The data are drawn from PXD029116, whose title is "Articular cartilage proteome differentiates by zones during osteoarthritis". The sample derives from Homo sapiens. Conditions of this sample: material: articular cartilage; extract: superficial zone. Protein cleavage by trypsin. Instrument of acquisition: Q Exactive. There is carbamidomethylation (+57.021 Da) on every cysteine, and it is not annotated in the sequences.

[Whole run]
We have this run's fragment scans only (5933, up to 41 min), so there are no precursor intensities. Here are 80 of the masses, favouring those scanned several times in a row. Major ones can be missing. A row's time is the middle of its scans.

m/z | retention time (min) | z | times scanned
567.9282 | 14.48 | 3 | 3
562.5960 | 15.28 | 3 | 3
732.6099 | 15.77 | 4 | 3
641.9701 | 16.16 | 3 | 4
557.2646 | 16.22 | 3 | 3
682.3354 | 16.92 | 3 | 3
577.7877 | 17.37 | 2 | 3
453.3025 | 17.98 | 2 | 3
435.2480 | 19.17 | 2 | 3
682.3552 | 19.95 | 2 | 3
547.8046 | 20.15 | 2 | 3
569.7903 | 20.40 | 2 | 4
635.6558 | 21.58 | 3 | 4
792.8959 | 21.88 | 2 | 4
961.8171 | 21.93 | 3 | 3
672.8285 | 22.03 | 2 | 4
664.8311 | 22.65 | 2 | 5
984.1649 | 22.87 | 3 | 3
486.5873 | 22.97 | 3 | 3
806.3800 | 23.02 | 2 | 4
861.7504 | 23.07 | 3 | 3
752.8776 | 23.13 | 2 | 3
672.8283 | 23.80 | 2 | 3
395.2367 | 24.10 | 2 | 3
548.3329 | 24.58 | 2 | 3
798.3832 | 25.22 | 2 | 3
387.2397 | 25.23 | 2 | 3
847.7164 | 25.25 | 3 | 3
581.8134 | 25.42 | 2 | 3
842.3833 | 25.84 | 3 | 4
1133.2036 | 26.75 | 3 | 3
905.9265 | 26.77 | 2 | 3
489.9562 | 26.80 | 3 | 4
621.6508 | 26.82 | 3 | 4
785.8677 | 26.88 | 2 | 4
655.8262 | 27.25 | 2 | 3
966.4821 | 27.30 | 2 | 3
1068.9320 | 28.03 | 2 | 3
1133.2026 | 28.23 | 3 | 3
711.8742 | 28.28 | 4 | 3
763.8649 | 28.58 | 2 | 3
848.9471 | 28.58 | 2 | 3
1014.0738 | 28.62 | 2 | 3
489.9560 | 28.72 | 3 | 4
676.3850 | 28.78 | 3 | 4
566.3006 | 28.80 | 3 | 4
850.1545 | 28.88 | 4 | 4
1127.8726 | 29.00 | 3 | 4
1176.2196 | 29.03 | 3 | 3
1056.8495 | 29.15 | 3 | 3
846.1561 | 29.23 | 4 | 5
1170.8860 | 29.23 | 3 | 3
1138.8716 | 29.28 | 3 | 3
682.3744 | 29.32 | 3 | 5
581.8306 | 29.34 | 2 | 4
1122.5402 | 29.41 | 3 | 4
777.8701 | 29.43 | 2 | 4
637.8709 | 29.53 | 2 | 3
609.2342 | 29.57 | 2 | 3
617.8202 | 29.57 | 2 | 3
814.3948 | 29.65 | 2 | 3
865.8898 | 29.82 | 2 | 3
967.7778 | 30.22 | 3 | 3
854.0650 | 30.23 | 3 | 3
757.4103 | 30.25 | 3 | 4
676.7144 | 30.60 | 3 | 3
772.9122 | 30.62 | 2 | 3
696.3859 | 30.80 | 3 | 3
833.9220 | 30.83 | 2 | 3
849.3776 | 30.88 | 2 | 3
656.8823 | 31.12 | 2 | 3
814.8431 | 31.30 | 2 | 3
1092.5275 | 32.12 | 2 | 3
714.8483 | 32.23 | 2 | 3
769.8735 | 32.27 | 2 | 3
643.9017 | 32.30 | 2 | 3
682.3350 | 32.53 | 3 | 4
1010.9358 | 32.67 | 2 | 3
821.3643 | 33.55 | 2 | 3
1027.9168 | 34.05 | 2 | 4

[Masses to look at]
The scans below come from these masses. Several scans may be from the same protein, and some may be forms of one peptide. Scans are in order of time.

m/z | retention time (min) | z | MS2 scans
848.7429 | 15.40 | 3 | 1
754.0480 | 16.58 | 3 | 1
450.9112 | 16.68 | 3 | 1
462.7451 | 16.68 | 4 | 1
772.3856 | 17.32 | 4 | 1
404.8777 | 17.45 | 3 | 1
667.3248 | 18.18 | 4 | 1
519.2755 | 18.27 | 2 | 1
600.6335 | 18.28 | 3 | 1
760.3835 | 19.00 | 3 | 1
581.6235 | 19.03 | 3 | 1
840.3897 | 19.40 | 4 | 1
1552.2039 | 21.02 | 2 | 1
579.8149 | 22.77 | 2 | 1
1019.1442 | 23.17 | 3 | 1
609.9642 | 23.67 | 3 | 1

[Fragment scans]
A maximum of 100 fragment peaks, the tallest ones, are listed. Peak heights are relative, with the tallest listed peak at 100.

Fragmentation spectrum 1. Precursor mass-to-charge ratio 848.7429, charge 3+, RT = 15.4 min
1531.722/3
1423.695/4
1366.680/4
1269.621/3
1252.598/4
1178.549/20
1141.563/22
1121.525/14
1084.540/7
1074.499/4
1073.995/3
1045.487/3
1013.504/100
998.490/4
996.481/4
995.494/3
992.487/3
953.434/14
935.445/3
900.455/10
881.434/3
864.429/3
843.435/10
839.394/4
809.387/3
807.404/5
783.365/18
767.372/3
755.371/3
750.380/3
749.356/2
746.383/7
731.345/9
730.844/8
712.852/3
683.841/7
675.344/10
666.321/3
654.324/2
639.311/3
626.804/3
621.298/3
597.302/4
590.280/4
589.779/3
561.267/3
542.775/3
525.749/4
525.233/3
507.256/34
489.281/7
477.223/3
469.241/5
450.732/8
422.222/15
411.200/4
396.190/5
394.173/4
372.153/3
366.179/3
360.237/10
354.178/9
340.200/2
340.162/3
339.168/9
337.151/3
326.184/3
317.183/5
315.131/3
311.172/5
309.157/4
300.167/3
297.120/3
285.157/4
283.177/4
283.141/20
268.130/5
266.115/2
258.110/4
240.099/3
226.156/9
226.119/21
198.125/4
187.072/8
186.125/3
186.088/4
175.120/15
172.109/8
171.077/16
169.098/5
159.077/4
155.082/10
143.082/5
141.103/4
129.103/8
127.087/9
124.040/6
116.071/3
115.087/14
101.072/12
Rank 1: GEQGPKGEP[Oxidation]GPAGPQGAP[Oxidation]GPAGEEGKR
Estimated confidence: medium, 75%
Next best: something else, very low, 25%
From: Collagen alpha-1(II) chain (COL2A1, P02458), if the peptide is right
Identified fragments:
* 175.120 = y1
* 360.237 = y3
* 489.281 = y4
* 675.344 = y6
* 746.383 = y7
* 843.435 = y8
* 422.222 = y8 2+
* 900.455 = y9
* 450.732 = y9 2+
* 1013.504 = y10
* 507.256 = y10 2+
* 1084.540 = y11
* 542.775 = y11 2+
* 1141.563 = y12
* 1269.621 = y13
* 1366.680 = y14
* 683.841 = y14 2+
* 1423.695 = y15
* 881.434 = y19 2+
* 187.072 = b2
* 315.131 = b3
* 372.153 = b4
* 597.302 = b6
* 654.324 = b7
* 783.365 = b8
* 953.434 = b10
* 477.223 = b10 2+
* 525.749 = b11 2+
* 1121.525 = b12
* 561.267 = b12 2+
* 1178.549 = b13
* 589.779 = b13 2+
* 730.844 = b16 2+
* 1531.722 = b17
* 935.445 = b21 2+
* 172.109 = y3-NH3 2+
* 995.494 = y10-H2O
* 996.481 = y10-NH3
* 1252.598 = y13-NH3
* 626.804 = y13-NH3 2+
* 297.120 = b3-H2O
* 159.077 = a2
* 755.371 = a8
* 127.087 = internal GP-CO
* 141.103 = internal PA-CO
* 143.082 = internal P[Oxidation]G-CO
* 155.082 = internal GP
* 169.098 = internal PA
* 171.077 = internal P[Oxidation]G
* 186.088 = internal QG
* 186.125 = internal KG
* 198.125 = internal PQ-CO
* 226.119 = internal PQ
* 226.156 = internal PK
* 240.099 = internal EQ-H2O
* 258.110 = internal EQ
* 268.130 = internal P[Oxidation]GP
* 283.141 = internal QGP
* 283.177 = internal GPK
* 339.168 = internal P[Oxidation]GPA
* 340.162 = internal GPQG
* 340.200 = internal GPKG
* 354.178 = internal AGPQ
* 396.190 = internal P[Oxidation]GPAG
* 525.233 = internal P[Oxidation]GPAGE
* 101.072 = Q immonium
* 590.280 = b13 2+ 13C
* 731.345 = b16 2+ 13C

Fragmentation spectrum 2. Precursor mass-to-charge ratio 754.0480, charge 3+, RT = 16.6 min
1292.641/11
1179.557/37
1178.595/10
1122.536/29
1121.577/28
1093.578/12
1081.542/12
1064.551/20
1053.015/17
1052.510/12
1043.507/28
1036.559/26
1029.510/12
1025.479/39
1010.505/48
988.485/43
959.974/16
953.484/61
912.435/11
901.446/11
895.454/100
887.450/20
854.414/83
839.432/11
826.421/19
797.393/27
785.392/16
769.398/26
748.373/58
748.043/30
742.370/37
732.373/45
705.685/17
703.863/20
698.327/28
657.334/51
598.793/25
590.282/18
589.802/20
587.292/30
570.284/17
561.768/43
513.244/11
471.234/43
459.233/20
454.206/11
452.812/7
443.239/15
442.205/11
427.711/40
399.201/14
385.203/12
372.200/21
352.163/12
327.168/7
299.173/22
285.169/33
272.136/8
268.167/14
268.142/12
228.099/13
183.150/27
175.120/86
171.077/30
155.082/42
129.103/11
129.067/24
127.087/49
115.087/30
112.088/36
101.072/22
Rank 1: GARGEP[Oxidation]GGVGPIGPP[Oxidation]GERGAP[Oxidation]GNR
Estimated confidence: medium, 75%
Next best: something else, very low, 25%
From: Collagen alpha-1(II) chain (COL2A1, P02458), if the peptide is right
Identified fragments:
* 175.120 = y1
* 459.233 = y4
* 587.292 = y6
* 372.200 = y7 2+
* 570.284 = y11 2+
* 598.793 = y12 2+
* 703.863 = y14 2+
* 732.373 = y15 2+
* 895.454 = y19 2+
* 959.974 = y20 2+
* 988.485 = y21 2+
* 129.067 = b2
* 285.169 = b3
* 471.234 = b5
* 698.327 = b8
* 797.393 = b9
* 399.201 = b9 2+
* 854.414 = b10
* 427.711 = b10 2+
* 1064.551 = b12
* 1121.577 = b13
* 901.446 = b20 2+
* 1043.507 = b23 2+
* 272.136 = y2-NH3
* 442.205 = y4-NH3
* 513.244 = y5-NH3
* 912.435 = y9-NH3
* 1025.479 = y10-NH3
* 1122.536 = y11-NH3
* 561.768 = y11-NH3 2+
* 1179.557 = y12-NH3
* 590.282 = y12-NH3 2+
* 1292.641 = y13-NH3
* 268.142 = b3-NH3
* 454.206 = b5-NH3
* 657.334 = b15-H2O 2+
* 101.072 = a2
* 443.239 = a5
* 769.398 = a9
* 826.421 = a10
* 1036.559 = a12
* 1093.578 = a13
* 748.043 = precursor-H2O 3+
* 748.373 = precursor-NH3 3+
* 127.087 = internal GP-CO
* 155.082 = internal GP
* 171.077 = internal P[Oxidation]G
* 228.099 = internal P[Oxidation]GG
* 268.167 = internal GPI
* 327.168 = internal P[Oxidation]GGV
* 112.088 = R-NH3 immonium

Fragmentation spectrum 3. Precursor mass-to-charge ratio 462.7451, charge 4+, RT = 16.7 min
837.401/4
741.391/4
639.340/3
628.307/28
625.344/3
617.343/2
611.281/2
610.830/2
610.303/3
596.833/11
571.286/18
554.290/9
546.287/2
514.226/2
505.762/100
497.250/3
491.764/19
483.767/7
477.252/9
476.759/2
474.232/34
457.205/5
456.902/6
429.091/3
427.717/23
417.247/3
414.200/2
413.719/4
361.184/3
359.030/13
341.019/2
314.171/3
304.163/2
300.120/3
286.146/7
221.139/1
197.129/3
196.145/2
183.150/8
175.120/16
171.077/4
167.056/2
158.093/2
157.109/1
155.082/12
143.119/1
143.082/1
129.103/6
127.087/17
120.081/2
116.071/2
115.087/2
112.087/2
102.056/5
Rank 1: RGARGEP[Oxidation]GGVGPIGPP[Oxidation]GER
Estimated confidence: medium, 70%
Next best: something else, very low, 30%
From: Collagen alpha-1(II) chain (COL2A1, P02458), if the peptide is right
Identified fragments:
* 175.120 = y1
* 304.163 = y2
* 361.184 = y3
* 474.232 = y4
* 571.286 = y5
* 286.146 = y5 2+
* 628.307 = y6
* 741.391 = y7
* 221.139 = b4 2+
* 314.171 = b6 2+
* 427.717 = b9 2+
* 477.252 = b10 2+
* 505.762 = b11 2+
* 554.290 = b12 2+
* 610.830 = b13 2+
* 639.340 = b14 2+
* 157.109 = y1-H2O
* 158.093 = y1-NH3
* 457.205 = y4-NH3
* 611.281 = y6-NH3
* 610.303 = b6-NH3
* 837.401 = b9-NH3
* 497.250 = b11-NH3 2+
* 127.087 = internal GP-CO
* 143.082 = internal P[Oxidation]G-CO
* 155.082 = internal GP
* 171.077 = internal P[Oxidation]G
* 300.120 = internal GEP[Oxidation]
* 102.056 = E immonium
* 112.087 = R-NH3 immonium

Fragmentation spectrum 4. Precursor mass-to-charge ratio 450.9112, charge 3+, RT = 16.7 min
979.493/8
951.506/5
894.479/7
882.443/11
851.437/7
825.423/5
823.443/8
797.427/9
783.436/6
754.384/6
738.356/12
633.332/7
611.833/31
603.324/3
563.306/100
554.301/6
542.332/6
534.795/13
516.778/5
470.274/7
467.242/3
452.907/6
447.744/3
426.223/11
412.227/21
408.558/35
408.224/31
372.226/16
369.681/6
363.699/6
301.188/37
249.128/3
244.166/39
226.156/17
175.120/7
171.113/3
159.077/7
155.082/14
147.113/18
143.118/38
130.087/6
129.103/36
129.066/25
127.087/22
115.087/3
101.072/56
Rank 1: GAPGERGPSGLAGPK
Estimated confidence: high, 99%
Next best: nothing close
From: Collagen alpha-1(II) chain (COL2A1, P02458)
Identified fragments:
* 147.113 = y1
* 244.166 = y2
* 301.188 = y3
* 372.226 = y4
* 542.332 = y6
* 783.436 = y9
* 470.274 = y10 2+
* 534.795 = y11 2+
* 563.306 = y12 2+
* 611.833 = y13 2+
* 408.224 = y13 3+
* 129.066 = b2
* 979.493 = b11
* 129.103 = y1-H2O
* 130.087 = y1-NH3
* 226.156 = y2-H2O
* 554.301 = y12-H2O 2+
* 603.324 = y13-NH3 2+
* 101.072 = a2
* 951.506 = a11
* 127.087 = internal PG-CO
* 143.118 = internal GL-CO
* 155.082 = internal PG
* 171.113 = internal GL
* 408.558 = y13 3+ 13C

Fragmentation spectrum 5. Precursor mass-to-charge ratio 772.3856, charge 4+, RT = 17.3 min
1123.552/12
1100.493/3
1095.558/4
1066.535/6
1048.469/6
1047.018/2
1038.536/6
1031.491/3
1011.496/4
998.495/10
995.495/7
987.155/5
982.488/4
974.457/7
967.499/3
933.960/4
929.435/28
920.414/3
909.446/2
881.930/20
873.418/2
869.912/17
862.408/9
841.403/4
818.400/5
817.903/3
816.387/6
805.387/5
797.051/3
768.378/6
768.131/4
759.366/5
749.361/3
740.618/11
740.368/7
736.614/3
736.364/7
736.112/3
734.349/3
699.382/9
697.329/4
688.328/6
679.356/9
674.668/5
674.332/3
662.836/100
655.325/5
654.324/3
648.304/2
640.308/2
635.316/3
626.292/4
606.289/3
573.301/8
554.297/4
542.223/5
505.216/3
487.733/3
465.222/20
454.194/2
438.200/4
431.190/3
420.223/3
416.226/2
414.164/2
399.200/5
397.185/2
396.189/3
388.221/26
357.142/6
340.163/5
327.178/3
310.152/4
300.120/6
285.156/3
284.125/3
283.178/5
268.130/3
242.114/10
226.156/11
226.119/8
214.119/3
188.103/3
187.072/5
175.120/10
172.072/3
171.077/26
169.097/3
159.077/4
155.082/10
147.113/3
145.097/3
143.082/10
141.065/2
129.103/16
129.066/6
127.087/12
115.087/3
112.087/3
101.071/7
Rank 1: GAP[Oxidation]GERGPSGLAGPKGANGDP[Oxidation]GRP[Oxidation]GEP[Oxidation]GLP[Oxidation]GAR
Estimated confidence: very low, 35%
Next best: something else, medium, 65%
From: Collagen alpha-1(II) chain (COL2A1, P02458), if the peptide is right
Identified fragments:
* 175.120 = y1
* 416.226 = y4
* 699.382 = y7
* 998.495 = y10
* 662.836 = y13 2+
* 841.403 = y17 2+
* 869.912 = y18 2+
* 933.960 = y19 2+
* 982.488 = y20 2+
* 655.325 = y20 3+
* 674.332 = y21 3+
* 740.368 = y31 4+
* 129.066 = b2
* 242.114 = b3
* 995.495 = b11
* 1066.535 = b12
* 1123.552 = b13
* 881.930 = b20 2+
* 399.200 = y4-NH3
* 285.156 = y6-NH3 2+
* 654.324 = y13-NH3 2+
* 873.418 = b20-NH3 2+
* 101.071 = a2
* 214.119 = a3
* 967.499 = a11
* 1038.536 = a12
* 1095.558 = a13
* 768.131 = precursor-NH3 4+
* 127.087 = internal GP-CO
* 143.082 = internal P[Oxidation]G-CO
* 155.082 = internal GP
* 159.077 = internal GE-CO
* 171.077 = internal P[Oxidation]G
* 172.072 = internal NG
* 187.072 = internal GE
* 226.119 = internal AGP
* 226.156 = internal PK
* 283.178 = internal GPK
* 300.120 = internal P[Oxidation]GE
* 327.178 = internal P[Oxidation]GR
* 357.142 = internal GEP[Oxidation]G
* 626.292 = internal P[Oxidation]GRP[Oxidation]GE
* 112.087 = R-NH3 immonium
* 674.668 = y21 3+ 13C
* 740.618 = y31 4+ 13C
* 768.378 = precursor-NH3 4+ 13C

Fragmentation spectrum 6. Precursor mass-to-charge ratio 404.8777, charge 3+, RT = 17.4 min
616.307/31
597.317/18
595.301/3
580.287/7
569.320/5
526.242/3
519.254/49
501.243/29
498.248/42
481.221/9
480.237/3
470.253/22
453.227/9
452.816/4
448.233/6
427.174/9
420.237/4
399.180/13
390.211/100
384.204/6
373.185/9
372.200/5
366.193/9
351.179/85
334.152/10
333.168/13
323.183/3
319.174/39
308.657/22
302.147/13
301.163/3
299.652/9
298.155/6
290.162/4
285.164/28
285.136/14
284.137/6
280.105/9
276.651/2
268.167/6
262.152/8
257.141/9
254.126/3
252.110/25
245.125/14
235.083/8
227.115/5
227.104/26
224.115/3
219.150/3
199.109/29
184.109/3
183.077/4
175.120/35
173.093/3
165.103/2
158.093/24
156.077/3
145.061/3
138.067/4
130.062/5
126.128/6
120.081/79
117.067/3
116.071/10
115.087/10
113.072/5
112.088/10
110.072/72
Rank 1: VNHFVPEAGSR
Estimated confidence: high, 99%
Next best: nothing close
From: Collagen alpha-3(VI) chain (COL6A3, P12111)
Identified fragments:
* 175.120 = y1
* 262.152 = y2
* 319.174 = y3
* 390.211 = y4
* 519.254 = y5
* 616.307 = y6
* 308.657 = y6 2+
* 351.179 = b3
* 498.248 = b4
* 597.317 = b5
* 158.093 = y1-NH3
* 245.125 = y2-NH3
* 301.163 = y3-H2O
* 302.147 = y3-NH3
* 372.200 = y4-H2O
* 373.185 = y4-NH3
* 501.243 = y5-H2O
* 299.652 = y6-H2O 2+
* 333.168 = b3-H2O
* 334.152 = b3-NH3
* 480.237 = b4-H2O
* 481.221 = b4-NH3
* 580.287 = b5-NH3
* 323.183 = a3
* 470.253 = a4
* 569.320 = a5
* 117.067 = internal GS-CO
* 145.061 = internal GS
* 199.109 = internal PE-CO
* 224.115 = internal NH-CO
* 227.104 = internal PE
* 252.110 = internal NH
* 257.141 = internal HF-CO
* 285.136 = internal HF
* 384.204 = internal HFV
* 399.180 = internal NHF
* 110.072 = H immonium
* 112.088 = R-NH3 immonium
* 120.081 = F immonium

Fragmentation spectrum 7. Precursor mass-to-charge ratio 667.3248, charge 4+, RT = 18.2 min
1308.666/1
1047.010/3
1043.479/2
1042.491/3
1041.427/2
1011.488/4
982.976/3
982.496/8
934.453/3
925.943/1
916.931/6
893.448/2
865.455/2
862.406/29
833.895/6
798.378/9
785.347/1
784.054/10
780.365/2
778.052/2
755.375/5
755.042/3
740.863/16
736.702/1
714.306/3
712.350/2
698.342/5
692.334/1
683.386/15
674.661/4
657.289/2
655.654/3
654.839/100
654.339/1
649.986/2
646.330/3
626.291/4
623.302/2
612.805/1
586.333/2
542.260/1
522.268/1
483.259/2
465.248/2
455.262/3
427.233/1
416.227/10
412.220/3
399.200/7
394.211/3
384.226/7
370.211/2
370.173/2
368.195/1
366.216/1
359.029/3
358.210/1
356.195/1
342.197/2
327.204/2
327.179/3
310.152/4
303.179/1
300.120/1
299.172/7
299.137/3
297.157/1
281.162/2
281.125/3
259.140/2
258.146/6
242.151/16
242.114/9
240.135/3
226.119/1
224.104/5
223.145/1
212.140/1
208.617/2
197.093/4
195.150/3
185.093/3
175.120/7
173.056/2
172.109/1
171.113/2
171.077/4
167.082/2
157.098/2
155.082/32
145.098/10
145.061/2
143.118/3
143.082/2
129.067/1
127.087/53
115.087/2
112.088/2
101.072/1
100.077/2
Rank 1: no peptide assigned

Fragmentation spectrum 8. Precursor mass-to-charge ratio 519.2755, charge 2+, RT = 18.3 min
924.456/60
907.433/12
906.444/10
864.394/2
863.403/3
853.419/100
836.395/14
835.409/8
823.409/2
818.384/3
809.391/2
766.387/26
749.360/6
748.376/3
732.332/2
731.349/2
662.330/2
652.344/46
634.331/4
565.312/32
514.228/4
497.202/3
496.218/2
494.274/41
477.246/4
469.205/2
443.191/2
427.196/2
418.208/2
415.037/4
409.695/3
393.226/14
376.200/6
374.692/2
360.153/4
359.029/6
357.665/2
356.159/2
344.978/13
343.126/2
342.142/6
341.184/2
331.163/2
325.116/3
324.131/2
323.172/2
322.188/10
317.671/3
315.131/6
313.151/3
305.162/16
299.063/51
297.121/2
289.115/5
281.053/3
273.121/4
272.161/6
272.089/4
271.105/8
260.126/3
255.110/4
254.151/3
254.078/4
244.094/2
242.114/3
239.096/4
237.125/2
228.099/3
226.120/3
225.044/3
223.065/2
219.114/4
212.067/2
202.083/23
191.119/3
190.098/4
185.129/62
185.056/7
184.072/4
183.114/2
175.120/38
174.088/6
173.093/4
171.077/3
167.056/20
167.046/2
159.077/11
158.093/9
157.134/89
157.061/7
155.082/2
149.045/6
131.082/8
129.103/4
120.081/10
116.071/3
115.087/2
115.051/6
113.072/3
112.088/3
Rank 1: IASNSATAFR
Estimated confidence: high, 99%
Next best: nothing close
From: Collagen alpha-3(VI) chain (COL6A3, P12111)
Identified fragments:
* 175.120 = y1
* 322.188 = y2
* 393.226 = y3
* 494.274 = y4
* 565.312 = y5
* 652.344 = y6
* 766.387 = y7
* 853.419 = y8
* 924.456 = y9
* 185.129 = b2
* 272.161 = b3
* 158.093 = y1-NH3
* 305.162 = y2-NH3
* 376.200 = y3-NH3
* 477.246 = y4-NH3
* 634.331 = y6-H2O
* 317.671 = y6-H2O 2+
* 748.376 = y7-H2O
* 749.360 = y7-NH3
* 374.692 = y7-H2O 2+
* 835.409 = y8-H2O
* 836.395 = y8-NH3
* 418.208 = y8-H2O 2+
* 906.444 = y9-H2O
* 907.433 = y9-NH3
* 254.151 = b3-H2O
* 157.134 = a2
* 131.082 = internal AS-CO
* 155.082 = internal AT-H2O
* 159.077 = internal AS
* 173.093 = internal AT
* 174.088 = internal SN-CO
* 184.072 = internal SN-H2O
* 191.119 = internal AF-CO
* 202.083 = internal SN
* 219.114 = internal AF
* 242.114 = internal SAT-H2O
* 255.110 = internal ASN-H2O
* 260.126 = internal SAT
* 271.105 = internal SNS-H2O
* 273.121 = internal ASN
* 289.115 = internal SNS
* 331.163 = internal SATA
* 360.153 = internal ASNS
* 112.088 = R-NH3 immonium
* 120.081 = F immonium

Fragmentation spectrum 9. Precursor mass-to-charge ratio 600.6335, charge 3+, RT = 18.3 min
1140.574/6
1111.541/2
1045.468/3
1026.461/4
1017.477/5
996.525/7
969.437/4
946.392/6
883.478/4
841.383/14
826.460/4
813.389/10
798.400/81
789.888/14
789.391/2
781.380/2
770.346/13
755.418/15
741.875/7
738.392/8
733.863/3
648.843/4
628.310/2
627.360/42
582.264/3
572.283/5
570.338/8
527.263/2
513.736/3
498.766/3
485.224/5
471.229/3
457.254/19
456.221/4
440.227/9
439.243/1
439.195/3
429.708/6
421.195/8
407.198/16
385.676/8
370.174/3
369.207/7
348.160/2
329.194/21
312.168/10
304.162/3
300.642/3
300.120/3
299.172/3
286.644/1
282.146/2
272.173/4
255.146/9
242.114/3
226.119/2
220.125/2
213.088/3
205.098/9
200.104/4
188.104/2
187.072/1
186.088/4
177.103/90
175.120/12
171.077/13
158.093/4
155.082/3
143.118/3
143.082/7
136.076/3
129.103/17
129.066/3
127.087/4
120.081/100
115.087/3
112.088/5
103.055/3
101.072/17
Rank 1: GFP[Oxidation]GERGSP[Oxidation]GAQGLQGPR
Estimated confidence: fairly high, 90%
Next best: nothing close
From: Collagen alpha-1(II) chain (COL2A1, P02458)
Identified fragments:
* 175.120 = y1
* 272.173 = y2
* 329.194 = y3
* 457.254 = y4
* 570.338 = y5
* 627.360 = y6
* 755.418 = y7
* 826.460 = y8
* 883.478 = y9
* 996.525 = y10
* 498.766 = y10 2+
* 1140.574 = y12
* 648.843 = y13 2+
* 741.875 = y15 2+
* 798.400 = y16 2+
* 205.098 = b2
* 1045.468 = b11
* 813.389 = b17 2+
* 158.093 = y1-NH3
* 255.146 = y2-NH3
* 312.168 = y3-NH3
* 439.243 = y4-H2O
* 440.227 = y4-NH3
* 738.392 = y7-NH3
* 789.391 = y16-H2O 2+
* 789.888 = y16-NH3 2+
* 177.103 = a2
* 1017.477 = a11
* 127.087 = internal GP-CO
* 129.066 = internal GA
* 143.082 = internal P[Oxidation]G-CO
* 155.082 = internal GP
* 171.077 = internal P[Oxidation]G
* 186.088 = internal QG
* 187.072 = internal GE
* 200.104 = internal AQ
* 242.114 = internal P[Oxidation]GA
* 299.172 = internal QGL
* 300.120 = internal P[Oxidation]GE
* 370.174 = internal P[Oxidation]GAQ
* 456.221 = internal P[Oxidation]GER
* 101.072 = Q immonium
* 112.088 = R-NH3 immonium
* 120.081 = F immonium

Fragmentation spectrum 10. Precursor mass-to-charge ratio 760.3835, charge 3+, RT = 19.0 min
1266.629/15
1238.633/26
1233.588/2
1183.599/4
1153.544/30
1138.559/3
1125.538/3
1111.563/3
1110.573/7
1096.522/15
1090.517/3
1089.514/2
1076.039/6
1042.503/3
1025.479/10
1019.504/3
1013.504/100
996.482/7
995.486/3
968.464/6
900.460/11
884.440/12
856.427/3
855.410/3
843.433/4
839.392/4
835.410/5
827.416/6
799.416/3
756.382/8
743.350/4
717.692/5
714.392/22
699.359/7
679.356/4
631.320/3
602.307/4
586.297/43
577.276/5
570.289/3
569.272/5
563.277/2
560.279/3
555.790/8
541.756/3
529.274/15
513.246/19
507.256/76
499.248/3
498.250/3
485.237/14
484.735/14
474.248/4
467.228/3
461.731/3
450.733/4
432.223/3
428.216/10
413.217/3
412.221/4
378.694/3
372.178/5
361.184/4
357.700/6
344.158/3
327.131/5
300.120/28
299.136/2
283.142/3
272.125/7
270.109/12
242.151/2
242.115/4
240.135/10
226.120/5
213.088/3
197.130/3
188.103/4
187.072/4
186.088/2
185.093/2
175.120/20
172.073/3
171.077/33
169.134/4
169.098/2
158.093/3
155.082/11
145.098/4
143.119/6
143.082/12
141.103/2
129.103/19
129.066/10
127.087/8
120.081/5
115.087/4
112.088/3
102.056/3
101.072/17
Rank 1: GAP[Oxidation]GNRGFPGQDGLAGPKGAPGER
Estimated confidence: very low, 25%
Next best: GAPGNRGFP[Oxidation]GQDGLAGPKGAPGER, very low, 10%; something else, medium, 65%
Too few site-determining ions to place the modification firmly.
From: Collagen alpha-1(II) chain (COL2A1, P02458), if the peptide is right
Identified fragments (top candidate):
* 175.120 = y1
* 361.184 = y3
* 529.274 = y5
* 586.297 = y6
* 714.392 = y7
* 357.700 = y7 2+
* 827.416 = y17 2+
* 1076.039 = y22 2+
* 717.692 = y22 3+
* 1111.563 = y23 2+
* 129.066 = b2
* 242.115 = b3
* 299.136 = b4
* 158.093 = y1-NH3
* 344.158 = y3-NH3
* 101.072 = a2
* 102.056 = E immonium
* 112.088 = R-NH3 immonium
* 120.081 = F immonium

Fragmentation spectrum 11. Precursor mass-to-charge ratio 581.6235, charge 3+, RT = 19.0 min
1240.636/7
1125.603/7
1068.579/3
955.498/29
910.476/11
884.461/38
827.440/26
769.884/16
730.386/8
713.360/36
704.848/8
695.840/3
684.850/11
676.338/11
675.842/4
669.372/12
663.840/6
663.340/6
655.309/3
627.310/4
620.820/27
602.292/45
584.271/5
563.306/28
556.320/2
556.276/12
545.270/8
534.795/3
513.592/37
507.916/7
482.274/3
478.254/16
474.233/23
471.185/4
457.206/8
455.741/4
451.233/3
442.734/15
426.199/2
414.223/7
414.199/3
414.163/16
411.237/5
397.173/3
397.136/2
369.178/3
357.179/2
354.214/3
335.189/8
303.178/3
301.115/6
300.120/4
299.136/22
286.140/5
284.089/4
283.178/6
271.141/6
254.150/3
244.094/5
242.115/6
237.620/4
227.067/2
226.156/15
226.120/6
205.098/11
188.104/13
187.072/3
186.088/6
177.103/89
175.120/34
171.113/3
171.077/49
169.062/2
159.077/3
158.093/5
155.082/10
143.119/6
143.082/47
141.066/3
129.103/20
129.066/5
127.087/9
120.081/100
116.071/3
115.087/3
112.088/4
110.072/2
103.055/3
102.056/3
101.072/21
Rank 1: GFP[Oxidation]GQDGLAGPKGAP[Oxidation]GER
Estimated confidence: medium, 75%
Next best: something else, very low, 25%
From: Collagen alpha-1(II) chain (COL2A1, P02458), if the peptide is right
Identified fragments:
* 175.120 = y1
* 474.233 = y4
* 237.620 = y4 2+
* 545.270 = y5
* 602.292 = y6
* 730.386 = y7
* 827.440 = y8
* 414.223 = y8 2+
* 884.461 = y9
* 442.734 = y9 2+
* 955.498 = y10
* 478.254 = y10 2+
* 1068.579 = y11
* 534.795 = y11 2+
* 1125.603 = y12
* 563.306 = y12 2+
* 1240.636 = y13
* 620.820 = y13 2+
* 684.850 = y14 2+
* 713.360 = y15 2+
* 769.884 = y16 2+
* 513.592 = y16 3+
* 205.098 = b2
* 158.093 = y1-NH3
* 457.206 = y4-NH3
* 675.842 = y14-H2O 2+
* 676.338 = y14-NH3 2+
* 704.848 = y15-NH3 2+
* 177.103 = a2
* 127.087 = internal GP-CO
* 129.066 = internal AG
* 143.082 = internal P[Oxidation]G-CO
* 143.119 = internal GL-CO
* 155.082 = internal GP
* 159.077 = internal GE-CO
* 169.062 = internal GE-H2O
* 171.077 = internal P[Oxidation]G
* 171.113 = internal GL
* 186.088 = internal GQ
* 187.072 = internal GE
* 226.120 = internal AGP
* 226.156 = internal PK
* 242.115 = internal GAP[Oxidation]
* 244.094 = internal QD
* 283.178 = internal GPK
* 286.140 = internal DGL
* 299.136 = internal P[Oxidation]GQ
* 300.120 = internal P[Oxidation]GE
* 301.115 = internal GQD
* 354.214 = internal AGPK
* 357.179 = internal DGLA
* 414.163 = internal P[Oxidation]GQD
* 414.199 = internal QDGL
* 471.185 = internal P[Oxidation]GQDG
* 584.271 = internal P[Oxidation]GQDGL
* 101.072 = Q immonium
* 102.056 = E immonium
* 112.088 = R-NH3 immonium
* 120.081 = F immonium

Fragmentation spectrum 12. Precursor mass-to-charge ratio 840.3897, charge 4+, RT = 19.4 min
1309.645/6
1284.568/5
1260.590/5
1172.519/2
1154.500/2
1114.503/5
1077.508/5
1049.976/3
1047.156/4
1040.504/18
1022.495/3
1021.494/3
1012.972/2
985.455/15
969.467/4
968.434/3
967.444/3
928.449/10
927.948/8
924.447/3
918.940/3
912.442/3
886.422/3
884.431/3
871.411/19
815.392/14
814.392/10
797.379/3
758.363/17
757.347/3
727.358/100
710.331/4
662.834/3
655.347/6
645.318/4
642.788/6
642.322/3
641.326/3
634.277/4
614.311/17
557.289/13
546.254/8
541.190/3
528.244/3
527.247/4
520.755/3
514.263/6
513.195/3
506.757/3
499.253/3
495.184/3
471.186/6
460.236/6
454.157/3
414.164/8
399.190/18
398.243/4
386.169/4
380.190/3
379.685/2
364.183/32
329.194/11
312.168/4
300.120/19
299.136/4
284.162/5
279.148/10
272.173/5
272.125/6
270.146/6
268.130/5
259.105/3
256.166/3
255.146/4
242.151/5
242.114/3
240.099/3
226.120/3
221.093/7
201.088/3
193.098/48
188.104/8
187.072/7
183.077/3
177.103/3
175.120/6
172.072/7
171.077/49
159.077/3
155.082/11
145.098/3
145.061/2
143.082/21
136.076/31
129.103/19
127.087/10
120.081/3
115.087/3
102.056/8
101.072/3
Rank 1: GYP[Oxidation]GLDGAKGEAGAP[Oxidation]GVKGESGSP[Oxidation]GENGSP[Oxidation]GPMGPR
Estimated confidence: very low, 25%
Next best: something else, medium, 75%
From: Collagen alpha-1(II) chain (COL2A1, P02458), if the peptide is right
Identified fragments:
* 175.120 = y1
* 272.173 = y2
* 329.194 = y3
* 460.236 = y4
* 557.289 = y5
* 279.148 = y5 2+
* 614.311 = y6
* 727.358 = y7
* 364.183 = y7 2+
* 814.392 = y8
* 871.411 = y9
* 985.455 = y10
* 1114.503 = y11
* 1284.568 = y13
* 642.788 = y13 2+
* 1049.976 = y22 2+
* 221.093 = b2
* 1260.590 = b14
* 255.146 = y2-NH3
* 312.168 = y3-NH3
* 710.331 = y7-NH3
* 399.190 = y8-NH3 2+
* 967.444 = y10-H2O
* 968.434 = y10-NH3
* 1154.500 = y12-NH3
* 634.277 = y13-NH3 2+
* 1172.519 = b13-NH3
* 193.098 = a2
* 127.087 = internal GP-CO
* 143.082 = internal P[Oxidation]G-CO
* 145.061 = internal SG
* 155.082 = internal GP
* 159.077 = internal GE-CO
* 171.077 = internal P[Oxidation]G
* 172.072 = internal NG
* 183.077 = internal EA-H2O
* 187.072 = internal GE
* 201.088 = internal EA
* 242.114 = internal GAP[Oxidation]
* 259.105 = internal NGS
* 268.130 = internal P[Oxidation]GP
* 270.146 = internal P[Oxidation]GV
* 284.162 = internal P[Oxidation]GL
* 299.136 = internal GAP[Oxidation]G
* 300.120 = internal P[Oxidation]GE
* 398.243 = internal P[Oxidation]GVK
* 414.164 = internal P[Oxidation]GEN
* 471.186 = internal P[Oxidation]GENG
* 527.247 = internal P[Oxidation]GLDGA
* 102.056 = E immonium
* 136.076 = Y immonium

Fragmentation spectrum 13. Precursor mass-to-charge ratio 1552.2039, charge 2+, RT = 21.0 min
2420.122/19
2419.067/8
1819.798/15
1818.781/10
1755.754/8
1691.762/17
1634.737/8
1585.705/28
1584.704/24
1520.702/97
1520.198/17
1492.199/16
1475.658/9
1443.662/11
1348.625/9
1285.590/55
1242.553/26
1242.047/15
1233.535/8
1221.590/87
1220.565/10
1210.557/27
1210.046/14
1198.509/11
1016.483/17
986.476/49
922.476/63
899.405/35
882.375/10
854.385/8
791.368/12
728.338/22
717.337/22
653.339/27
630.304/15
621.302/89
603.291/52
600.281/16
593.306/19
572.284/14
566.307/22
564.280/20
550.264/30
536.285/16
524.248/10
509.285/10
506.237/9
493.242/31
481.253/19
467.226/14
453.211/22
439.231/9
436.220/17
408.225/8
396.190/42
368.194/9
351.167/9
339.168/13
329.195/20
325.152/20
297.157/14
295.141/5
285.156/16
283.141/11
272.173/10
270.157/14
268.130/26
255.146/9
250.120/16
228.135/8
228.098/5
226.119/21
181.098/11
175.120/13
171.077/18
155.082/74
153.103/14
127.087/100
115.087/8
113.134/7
Rank 1: GPP[Oxidation]GPAGAP[Oxidation]GPQGFQGNP[Oxidation]GEP[Oxidation]GEP[Oxidation]GVSGP[Oxidation]MGPR
Estimated confidence: low, 45%
Next best: GPP[Oxidation]GPAGAP[Oxidation]GPQGFQGNP[Oxidation]GEP[Oxidation]GEP[Oxidation]GVSGPM[Oxidation]GPR, very low, 25%; something else, very low, 30%
Too few site-determining ions to place the modification firmly.
From: Collagen alpha-1(II) chain (COL2A1, P02458), if the peptide is right
Identified fragments (top candidate):
* 175.120 = y1
* 272.173 = y2
* 329.195 = y3
* 630.304 = y6
* 717.337 = y7
* 986.476 = y10
* 1285.590 = y13
* 1584.704 = y16
* 1755.754 = y18
* 1242.047 = y25 2+
* 155.082 = b2
* 268.130 = b3
* 325.152 = b4
* 493.242 = b6
* 550.264 = b7
* 621.302 = b8
* 791.368 = b10
* 1016.483 = b12
* 1220.565 = b14
* 1348.625 = b15
* 255.146 = y2-NH3
* 1233.535 = y25-NH3 2+
* 250.120 = b3-H2O
* 603.291 = b8-H2O
* 127.087 = a2
* 297.157 = a4
* 593.306 = a8
* 171.077 = internal P[Oxidation]G
* 226.119 = internal PQ
* 228.098 = internal NP[Oxidation]
* 283.141 = internal GPQ
* 339.168 = internal P[Oxidation]GPA
* 396.190 = internal P[Oxidation]GPQ
* 436.220 = internal PP[Oxidation]GPA
* 453.211 = internal P[Oxidation]GPQG
* 467.226 = internal P[Oxidation]GPAGA
* 600.281 = internal P[Oxidation]GPQGF
* 1242.553 = y25 2+ 13C
* 1585.705 = y16 13C

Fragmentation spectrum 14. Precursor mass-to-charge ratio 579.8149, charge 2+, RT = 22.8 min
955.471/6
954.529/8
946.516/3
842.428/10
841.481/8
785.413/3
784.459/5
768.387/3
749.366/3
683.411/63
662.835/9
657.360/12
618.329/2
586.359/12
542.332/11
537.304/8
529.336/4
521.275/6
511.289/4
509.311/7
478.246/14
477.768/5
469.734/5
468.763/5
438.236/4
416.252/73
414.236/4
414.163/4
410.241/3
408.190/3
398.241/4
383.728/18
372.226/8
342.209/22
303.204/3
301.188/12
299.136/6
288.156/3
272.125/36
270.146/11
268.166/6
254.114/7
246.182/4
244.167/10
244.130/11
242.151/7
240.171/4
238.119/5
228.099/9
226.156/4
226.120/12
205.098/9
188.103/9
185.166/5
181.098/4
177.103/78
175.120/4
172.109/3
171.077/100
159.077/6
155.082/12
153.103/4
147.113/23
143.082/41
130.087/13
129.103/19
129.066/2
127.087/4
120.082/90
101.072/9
Rank 1: GFP[Oxidation]GTPGLP[Oxidation]GVK
Estimated confidence: fairly high, 90%
Next best: nothing close
From: Collagen alpha-1(II) chain (COL2A1, P02458)
Identified fragments:
* 147.113 = y1
* 246.182 = y2
* 303.204 = y3
* 416.252 = y4
* 529.336 = y5
* 586.359 = y6
* 683.411 = y7
* 342.209 = y7 2+
* 784.459 = y8
* 841.481 = y9
* 954.529 = y10
* 477.768 = y10 2+
* 205.098 = b2
* 129.103 = y1-H2O
* 130.087 = y1-NH3
* 398.241 = y4-H2O
* 383.728 = y8-H2O 2+
* 468.763 = y10-H2O 2+
* 177.103 = a2
* 127.087 = internal PG-CO
* 143.082 = internal P[Oxidation]G-CO
* 155.082 = internal PG
* 159.077 = internal GT
* 171.077 = internal P[Oxidation]G
* 254.114 = internal P[Oxidation]GT-H2O
* 268.166 = internal PGL
* 270.146 = internal P[Oxidation]GV
* 272.125 = internal P[Oxidation]GT
* 438.236 = internal PGLP[Oxidation]G
* 537.304 = internal PGLP[Oxidation]GV
* 120.082 = F immonium

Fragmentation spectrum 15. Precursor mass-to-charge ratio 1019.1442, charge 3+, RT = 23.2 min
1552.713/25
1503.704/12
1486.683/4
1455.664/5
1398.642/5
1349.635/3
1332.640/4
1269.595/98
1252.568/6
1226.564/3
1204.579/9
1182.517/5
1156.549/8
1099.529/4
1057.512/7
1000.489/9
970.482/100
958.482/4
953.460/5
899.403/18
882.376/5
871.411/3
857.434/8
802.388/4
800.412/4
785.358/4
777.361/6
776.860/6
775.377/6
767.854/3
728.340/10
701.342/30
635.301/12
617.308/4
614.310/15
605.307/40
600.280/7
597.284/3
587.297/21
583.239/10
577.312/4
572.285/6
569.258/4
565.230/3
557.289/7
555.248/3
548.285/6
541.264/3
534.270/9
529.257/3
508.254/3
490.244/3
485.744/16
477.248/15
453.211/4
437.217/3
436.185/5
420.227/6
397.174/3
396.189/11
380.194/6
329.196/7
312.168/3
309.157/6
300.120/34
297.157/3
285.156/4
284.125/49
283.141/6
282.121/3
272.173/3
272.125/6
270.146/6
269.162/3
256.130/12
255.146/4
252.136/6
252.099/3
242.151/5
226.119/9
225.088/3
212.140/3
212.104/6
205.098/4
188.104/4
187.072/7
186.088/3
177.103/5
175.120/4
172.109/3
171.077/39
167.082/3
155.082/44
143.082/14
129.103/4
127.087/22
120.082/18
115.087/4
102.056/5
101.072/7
Rank 1: GPPGPAGAP[Oxidation]GPQGFQGNPGEP[Oxidation]GEP[Oxidation]GVSGPMGPR
Estimated confidence: medium, 75%
Next best: something else, very low, 25%
From: Collagen alpha-1(II) chain (COL2A1, P02458), if the peptide is right
Identified fragments:
* 175.120 = y1
* 272.173 = y2
* 329.196 = y3
* 557.289 = y5
* 614.310 = y6
* 701.342 = y7
* 800.412 = y8
* 857.434 = y9
* 970.482 = y10
* 485.744 = y10 2+
* 1099.529 = y11
* 1156.549 = y12
* 1269.595 = y13
* 635.301 = y13 2+
* 1398.642 = y14
* 1455.664 = y15
* 728.340 = y15 2+
* 1552.713 = y16
* 776.860 = y16 2+
* 155.082 = b2
* 252.136 = b3
* 309.157 = b4
* 477.248 = b6
* 534.270 = b7
* 605.307 = b8
* 775.377 = b10
* 1000.489 = b12
* 1057.512 = b13
* 1204.579 = b14
* 1332.640 = b15
* 1503.704 = b17
* 255.146 = y2-NH3
* 312.168 = y3-NH3
* 597.284 = y6-NH3
* 953.460 = y10-NH3
* 541.264 = y11-H2O 2+
* 1252.568 = y13-NH3
* 767.854 = y16-H2O 2+
* 587.297 = b8-H2O
* 1486.683 = b17-NH3
* 127.087 = a2
* 577.312 = a8
* 143.082 = internal P[Oxidation]G-CO
* 171.077 = internal P[Oxidation]G
* 177.103 = internal GF-CO
* 186.088 = internal QG
* 187.072 = internal GE
* 205.098 = internal GF
* 212.104 = internal NP
* 226.119 = internal PQ
* 270.146 = internal P[Oxidation]GV
* 283.141 = internal GPQ
* 284.125 = internal PGE
* 297.157 = internal PAGA
* 300.120 = internal GEP[Oxidation]
* 380.194 = internal PGPAG
* 396.189 = internal P[Oxidation]GPQ
* 397.174 = internal PGEP[Oxidation]
* 420.227 = internal PPGPA
* 453.211 = internal P[Oxidation]GPQG
* 569.258 = internal P[Oxidation]GEP[Oxidation]GV
* 583.239 = internal PGEP[Oxidation]GE
* 600.280 = internal P[Oxidation]GPQGF
* 101.072 = Q immonium
* 102.056 = E immonium
* 120.082 = F immonium
* 777.361 = y16 2+ 13C

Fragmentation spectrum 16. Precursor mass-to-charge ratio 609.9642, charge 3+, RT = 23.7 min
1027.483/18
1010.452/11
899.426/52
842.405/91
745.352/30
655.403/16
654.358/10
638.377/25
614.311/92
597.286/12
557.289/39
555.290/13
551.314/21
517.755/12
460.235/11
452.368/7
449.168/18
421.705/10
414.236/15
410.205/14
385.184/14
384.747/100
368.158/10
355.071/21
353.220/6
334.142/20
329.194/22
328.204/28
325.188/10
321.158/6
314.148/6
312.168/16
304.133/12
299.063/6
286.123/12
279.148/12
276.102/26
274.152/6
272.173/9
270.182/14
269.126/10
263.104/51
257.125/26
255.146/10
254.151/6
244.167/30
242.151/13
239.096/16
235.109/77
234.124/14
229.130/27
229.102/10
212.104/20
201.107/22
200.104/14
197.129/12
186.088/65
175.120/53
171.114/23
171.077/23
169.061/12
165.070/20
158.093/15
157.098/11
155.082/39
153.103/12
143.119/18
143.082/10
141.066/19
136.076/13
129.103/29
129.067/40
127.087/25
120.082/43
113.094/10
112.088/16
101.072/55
Rank 1: AGGAQLGVM[Oxidation]QGPMGPMGPR
Estimated confidence: high, 99%
Next best: nothing close
From: Collagen alpha-1(II) chain (COL2A1, P02458)
Identified fragments:
* 175.120 = y1
* 272.173 = y2
* 329.194 = y3
* 460.235 = y4
* 557.289 = y5
* 279.148 = y5 2+
* 614.311 = y6
* 745.352 = y7
* 842.405 = y8
* 421.705 = y8 2+
* 899.426 = y9
* 1027.483 = y10
* 129.067 = b2
* 186.088 = b3
* 257.125 = b4
* 385.184 = b5
* 555.290 = b7
* 654.358 = b8
* 255.146 = y2-NH3
* 312.168 = y3-NH3
* 597.286 = y6-NH3
* 1010.452 = y10-NH3
* 368.158 = b5-NH3
* 101.072 = a2
* 158.093 = a3
* 229.130 = a4
* 127.087 = internal GP-CO
* 129.103 = internal GV-CO
* 143.119 = internal LG-CO
* 155.082 = internal GP
* 157.098 = internal GV
* 171.114 = internal LG
* 200.104 = internal AQ
* 201.107 = internal PM-CO
* 229.102 = internal PM
* 242.151 = internal QL
* 270.182 = internal LGV
* 276.102 = internal M[Oxidation]Q
* 286.123 = internal GPM
* 304.133 = internal GVM[Oxidation]
* 314.148 = internal GGAQ
* 112.088 = R-NH3 immonium

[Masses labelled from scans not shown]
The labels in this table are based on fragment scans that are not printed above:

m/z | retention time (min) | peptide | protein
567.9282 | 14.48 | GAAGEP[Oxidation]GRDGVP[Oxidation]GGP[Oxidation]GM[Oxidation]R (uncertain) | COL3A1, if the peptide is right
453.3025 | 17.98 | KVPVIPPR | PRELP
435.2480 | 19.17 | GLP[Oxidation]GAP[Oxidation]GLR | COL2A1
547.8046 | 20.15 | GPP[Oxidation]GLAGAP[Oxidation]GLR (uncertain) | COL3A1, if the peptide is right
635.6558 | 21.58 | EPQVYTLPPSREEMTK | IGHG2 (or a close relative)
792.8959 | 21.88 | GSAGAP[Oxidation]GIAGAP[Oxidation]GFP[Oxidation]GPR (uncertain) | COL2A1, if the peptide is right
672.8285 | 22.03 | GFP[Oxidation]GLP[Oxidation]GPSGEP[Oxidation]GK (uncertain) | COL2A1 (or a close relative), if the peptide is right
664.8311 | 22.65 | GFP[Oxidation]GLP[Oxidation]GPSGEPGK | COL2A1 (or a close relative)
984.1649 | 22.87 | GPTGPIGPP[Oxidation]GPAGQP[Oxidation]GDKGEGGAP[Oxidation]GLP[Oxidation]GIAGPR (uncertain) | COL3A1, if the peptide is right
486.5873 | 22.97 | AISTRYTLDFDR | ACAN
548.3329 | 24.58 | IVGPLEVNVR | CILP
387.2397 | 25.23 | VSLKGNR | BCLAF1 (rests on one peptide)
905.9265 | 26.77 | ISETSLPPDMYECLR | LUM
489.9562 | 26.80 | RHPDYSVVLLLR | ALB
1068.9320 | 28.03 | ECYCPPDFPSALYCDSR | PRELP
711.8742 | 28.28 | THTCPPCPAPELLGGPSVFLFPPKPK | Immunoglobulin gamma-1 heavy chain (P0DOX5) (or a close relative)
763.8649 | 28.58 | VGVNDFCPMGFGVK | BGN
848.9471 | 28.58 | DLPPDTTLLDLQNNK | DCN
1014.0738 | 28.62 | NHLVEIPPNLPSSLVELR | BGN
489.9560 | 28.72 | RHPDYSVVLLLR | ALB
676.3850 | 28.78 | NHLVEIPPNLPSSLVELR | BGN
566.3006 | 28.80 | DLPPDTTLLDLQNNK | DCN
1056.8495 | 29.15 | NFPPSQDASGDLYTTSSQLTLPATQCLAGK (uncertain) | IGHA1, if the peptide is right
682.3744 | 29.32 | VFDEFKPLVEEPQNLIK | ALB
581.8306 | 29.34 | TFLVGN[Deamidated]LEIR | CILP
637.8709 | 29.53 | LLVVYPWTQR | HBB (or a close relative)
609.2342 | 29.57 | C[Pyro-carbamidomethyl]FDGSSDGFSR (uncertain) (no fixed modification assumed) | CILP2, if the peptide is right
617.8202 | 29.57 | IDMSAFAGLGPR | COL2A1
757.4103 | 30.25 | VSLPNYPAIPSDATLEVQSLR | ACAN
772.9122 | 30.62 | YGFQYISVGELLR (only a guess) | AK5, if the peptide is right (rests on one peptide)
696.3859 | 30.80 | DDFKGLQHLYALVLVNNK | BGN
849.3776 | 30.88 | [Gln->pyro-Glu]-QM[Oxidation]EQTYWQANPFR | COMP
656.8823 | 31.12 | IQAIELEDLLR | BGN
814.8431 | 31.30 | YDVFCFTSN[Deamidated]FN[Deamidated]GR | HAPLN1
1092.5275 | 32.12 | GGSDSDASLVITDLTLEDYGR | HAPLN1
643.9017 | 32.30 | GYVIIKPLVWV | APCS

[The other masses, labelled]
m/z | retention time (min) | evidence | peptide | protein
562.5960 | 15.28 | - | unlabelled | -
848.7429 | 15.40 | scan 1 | GEQGPKGEP[Oxidation]GPAGPQGAP[Oxidation]GPAGEEGKR (uncertain) | COL2A1, if the peptide is right
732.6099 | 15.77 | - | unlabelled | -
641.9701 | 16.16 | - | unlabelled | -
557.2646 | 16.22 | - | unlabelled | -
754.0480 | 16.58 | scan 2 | GARGEP[Oxidation]GGVGPIGPP[Oxidation]GERGAP[Oxidation]GNR (uncertain) | COL2A1, if the peptide is right
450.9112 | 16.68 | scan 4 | GAPGERGPSGLAGPK | COL2A1
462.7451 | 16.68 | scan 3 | RGARGEP[Oxidation]GGVGPIGPP[Oxidation]GER (uncertain) | COL2A1, if the peptide is right
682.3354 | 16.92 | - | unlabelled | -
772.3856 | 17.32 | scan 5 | GAP[Oxidation]GERGPSGLAGPKGANGDP[Oxidation]GRP[Oxidation]GEP[Oxidation]GLP[Oxidation]GAR (only a guess) | COL2A1, if the peptide is right
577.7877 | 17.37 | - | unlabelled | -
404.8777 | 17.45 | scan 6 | VNHFVPEAGSR | COL6A3
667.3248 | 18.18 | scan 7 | unlabelled | -
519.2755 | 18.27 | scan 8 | IASNSATAFR | COL6A3
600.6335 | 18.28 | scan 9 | GFP[Oxidation]GERGSP[Oxidation]GAQGLQGPR | COL2A1
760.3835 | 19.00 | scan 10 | GAP[Oxidation]GNRGFPGQDGLAGPKGAPGER (only a guess) | COL2A1, if the peptide is right
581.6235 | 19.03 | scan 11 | GFP[Oxidation]GQDGLAGPKGAP[Oxidation]GER (uncertain) | COL2A1, if the peptide is right
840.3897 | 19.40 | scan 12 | GYP[Oxidation]GLDGAKGEAGAP[Oxidation]GVKGESGSP[Oxidation]GENGSP[Oxidation]GPMGPR (only a guess) | COL2A1, if the peptide is right
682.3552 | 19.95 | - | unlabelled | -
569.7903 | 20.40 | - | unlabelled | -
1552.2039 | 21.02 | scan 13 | GPP[Oxidation]GPAGAP[Oxidation]GPQGFQGNP[Oxidation]GEP[Oxidation]GEP[Oxidation]GVSGP[Oxidation]MGPR (only a guess) | COL2A1, if the peptide is right
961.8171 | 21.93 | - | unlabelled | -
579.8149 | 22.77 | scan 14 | GFP[Oxidation]GTPGLP[Oxidation]GVK | COL2A1
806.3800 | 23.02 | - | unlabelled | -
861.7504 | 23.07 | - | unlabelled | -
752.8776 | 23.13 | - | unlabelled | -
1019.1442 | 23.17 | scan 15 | GPPGPAGAP[Oxidation]GPQGFQGNPGEP[Oxidation]GEP[Oxidation]GVSGPMGPR (uncertain) | COL2A1, if the peptide is right
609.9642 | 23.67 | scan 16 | AGGAQLGVM[Oxidation]QGPMGPMGPR | COL2A1
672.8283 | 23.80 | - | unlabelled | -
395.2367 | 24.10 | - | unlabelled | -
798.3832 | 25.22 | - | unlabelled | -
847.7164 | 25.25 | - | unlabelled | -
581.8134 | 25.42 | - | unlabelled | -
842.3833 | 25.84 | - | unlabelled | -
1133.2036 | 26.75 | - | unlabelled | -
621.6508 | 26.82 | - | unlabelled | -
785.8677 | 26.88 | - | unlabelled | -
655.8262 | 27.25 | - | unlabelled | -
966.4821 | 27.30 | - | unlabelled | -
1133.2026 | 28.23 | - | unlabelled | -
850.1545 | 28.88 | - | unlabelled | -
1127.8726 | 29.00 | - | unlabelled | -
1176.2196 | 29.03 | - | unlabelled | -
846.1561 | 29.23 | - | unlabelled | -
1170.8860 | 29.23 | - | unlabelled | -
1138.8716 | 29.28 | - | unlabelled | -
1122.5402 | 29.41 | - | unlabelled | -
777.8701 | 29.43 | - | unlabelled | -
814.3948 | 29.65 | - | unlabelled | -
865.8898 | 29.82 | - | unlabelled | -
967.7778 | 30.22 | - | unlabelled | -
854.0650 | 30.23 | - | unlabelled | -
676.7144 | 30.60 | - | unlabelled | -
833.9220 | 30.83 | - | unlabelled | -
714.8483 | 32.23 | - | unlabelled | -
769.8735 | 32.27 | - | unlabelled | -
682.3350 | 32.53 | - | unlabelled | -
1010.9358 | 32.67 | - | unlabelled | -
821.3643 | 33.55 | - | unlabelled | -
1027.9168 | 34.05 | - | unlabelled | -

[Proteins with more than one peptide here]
- Scans 4, 9, 14 and 16: 4 peptides of Collagen alpha-1(II) chain (COL2A1, P02458). These scans cover residues 191-209, 276-287, 528-542 and 702-719 of its 1487 residues. Scans 1, 2, 3, 5, 10, 11, 12, 13 and 15 may belong here too.
- Scans 6 and 8: 2 peptides of Collagen alpha-3(VI) chain (COL6A3, P12111). These scans cover residues 1728-1738 and 1789-1798 of its 3177 residues.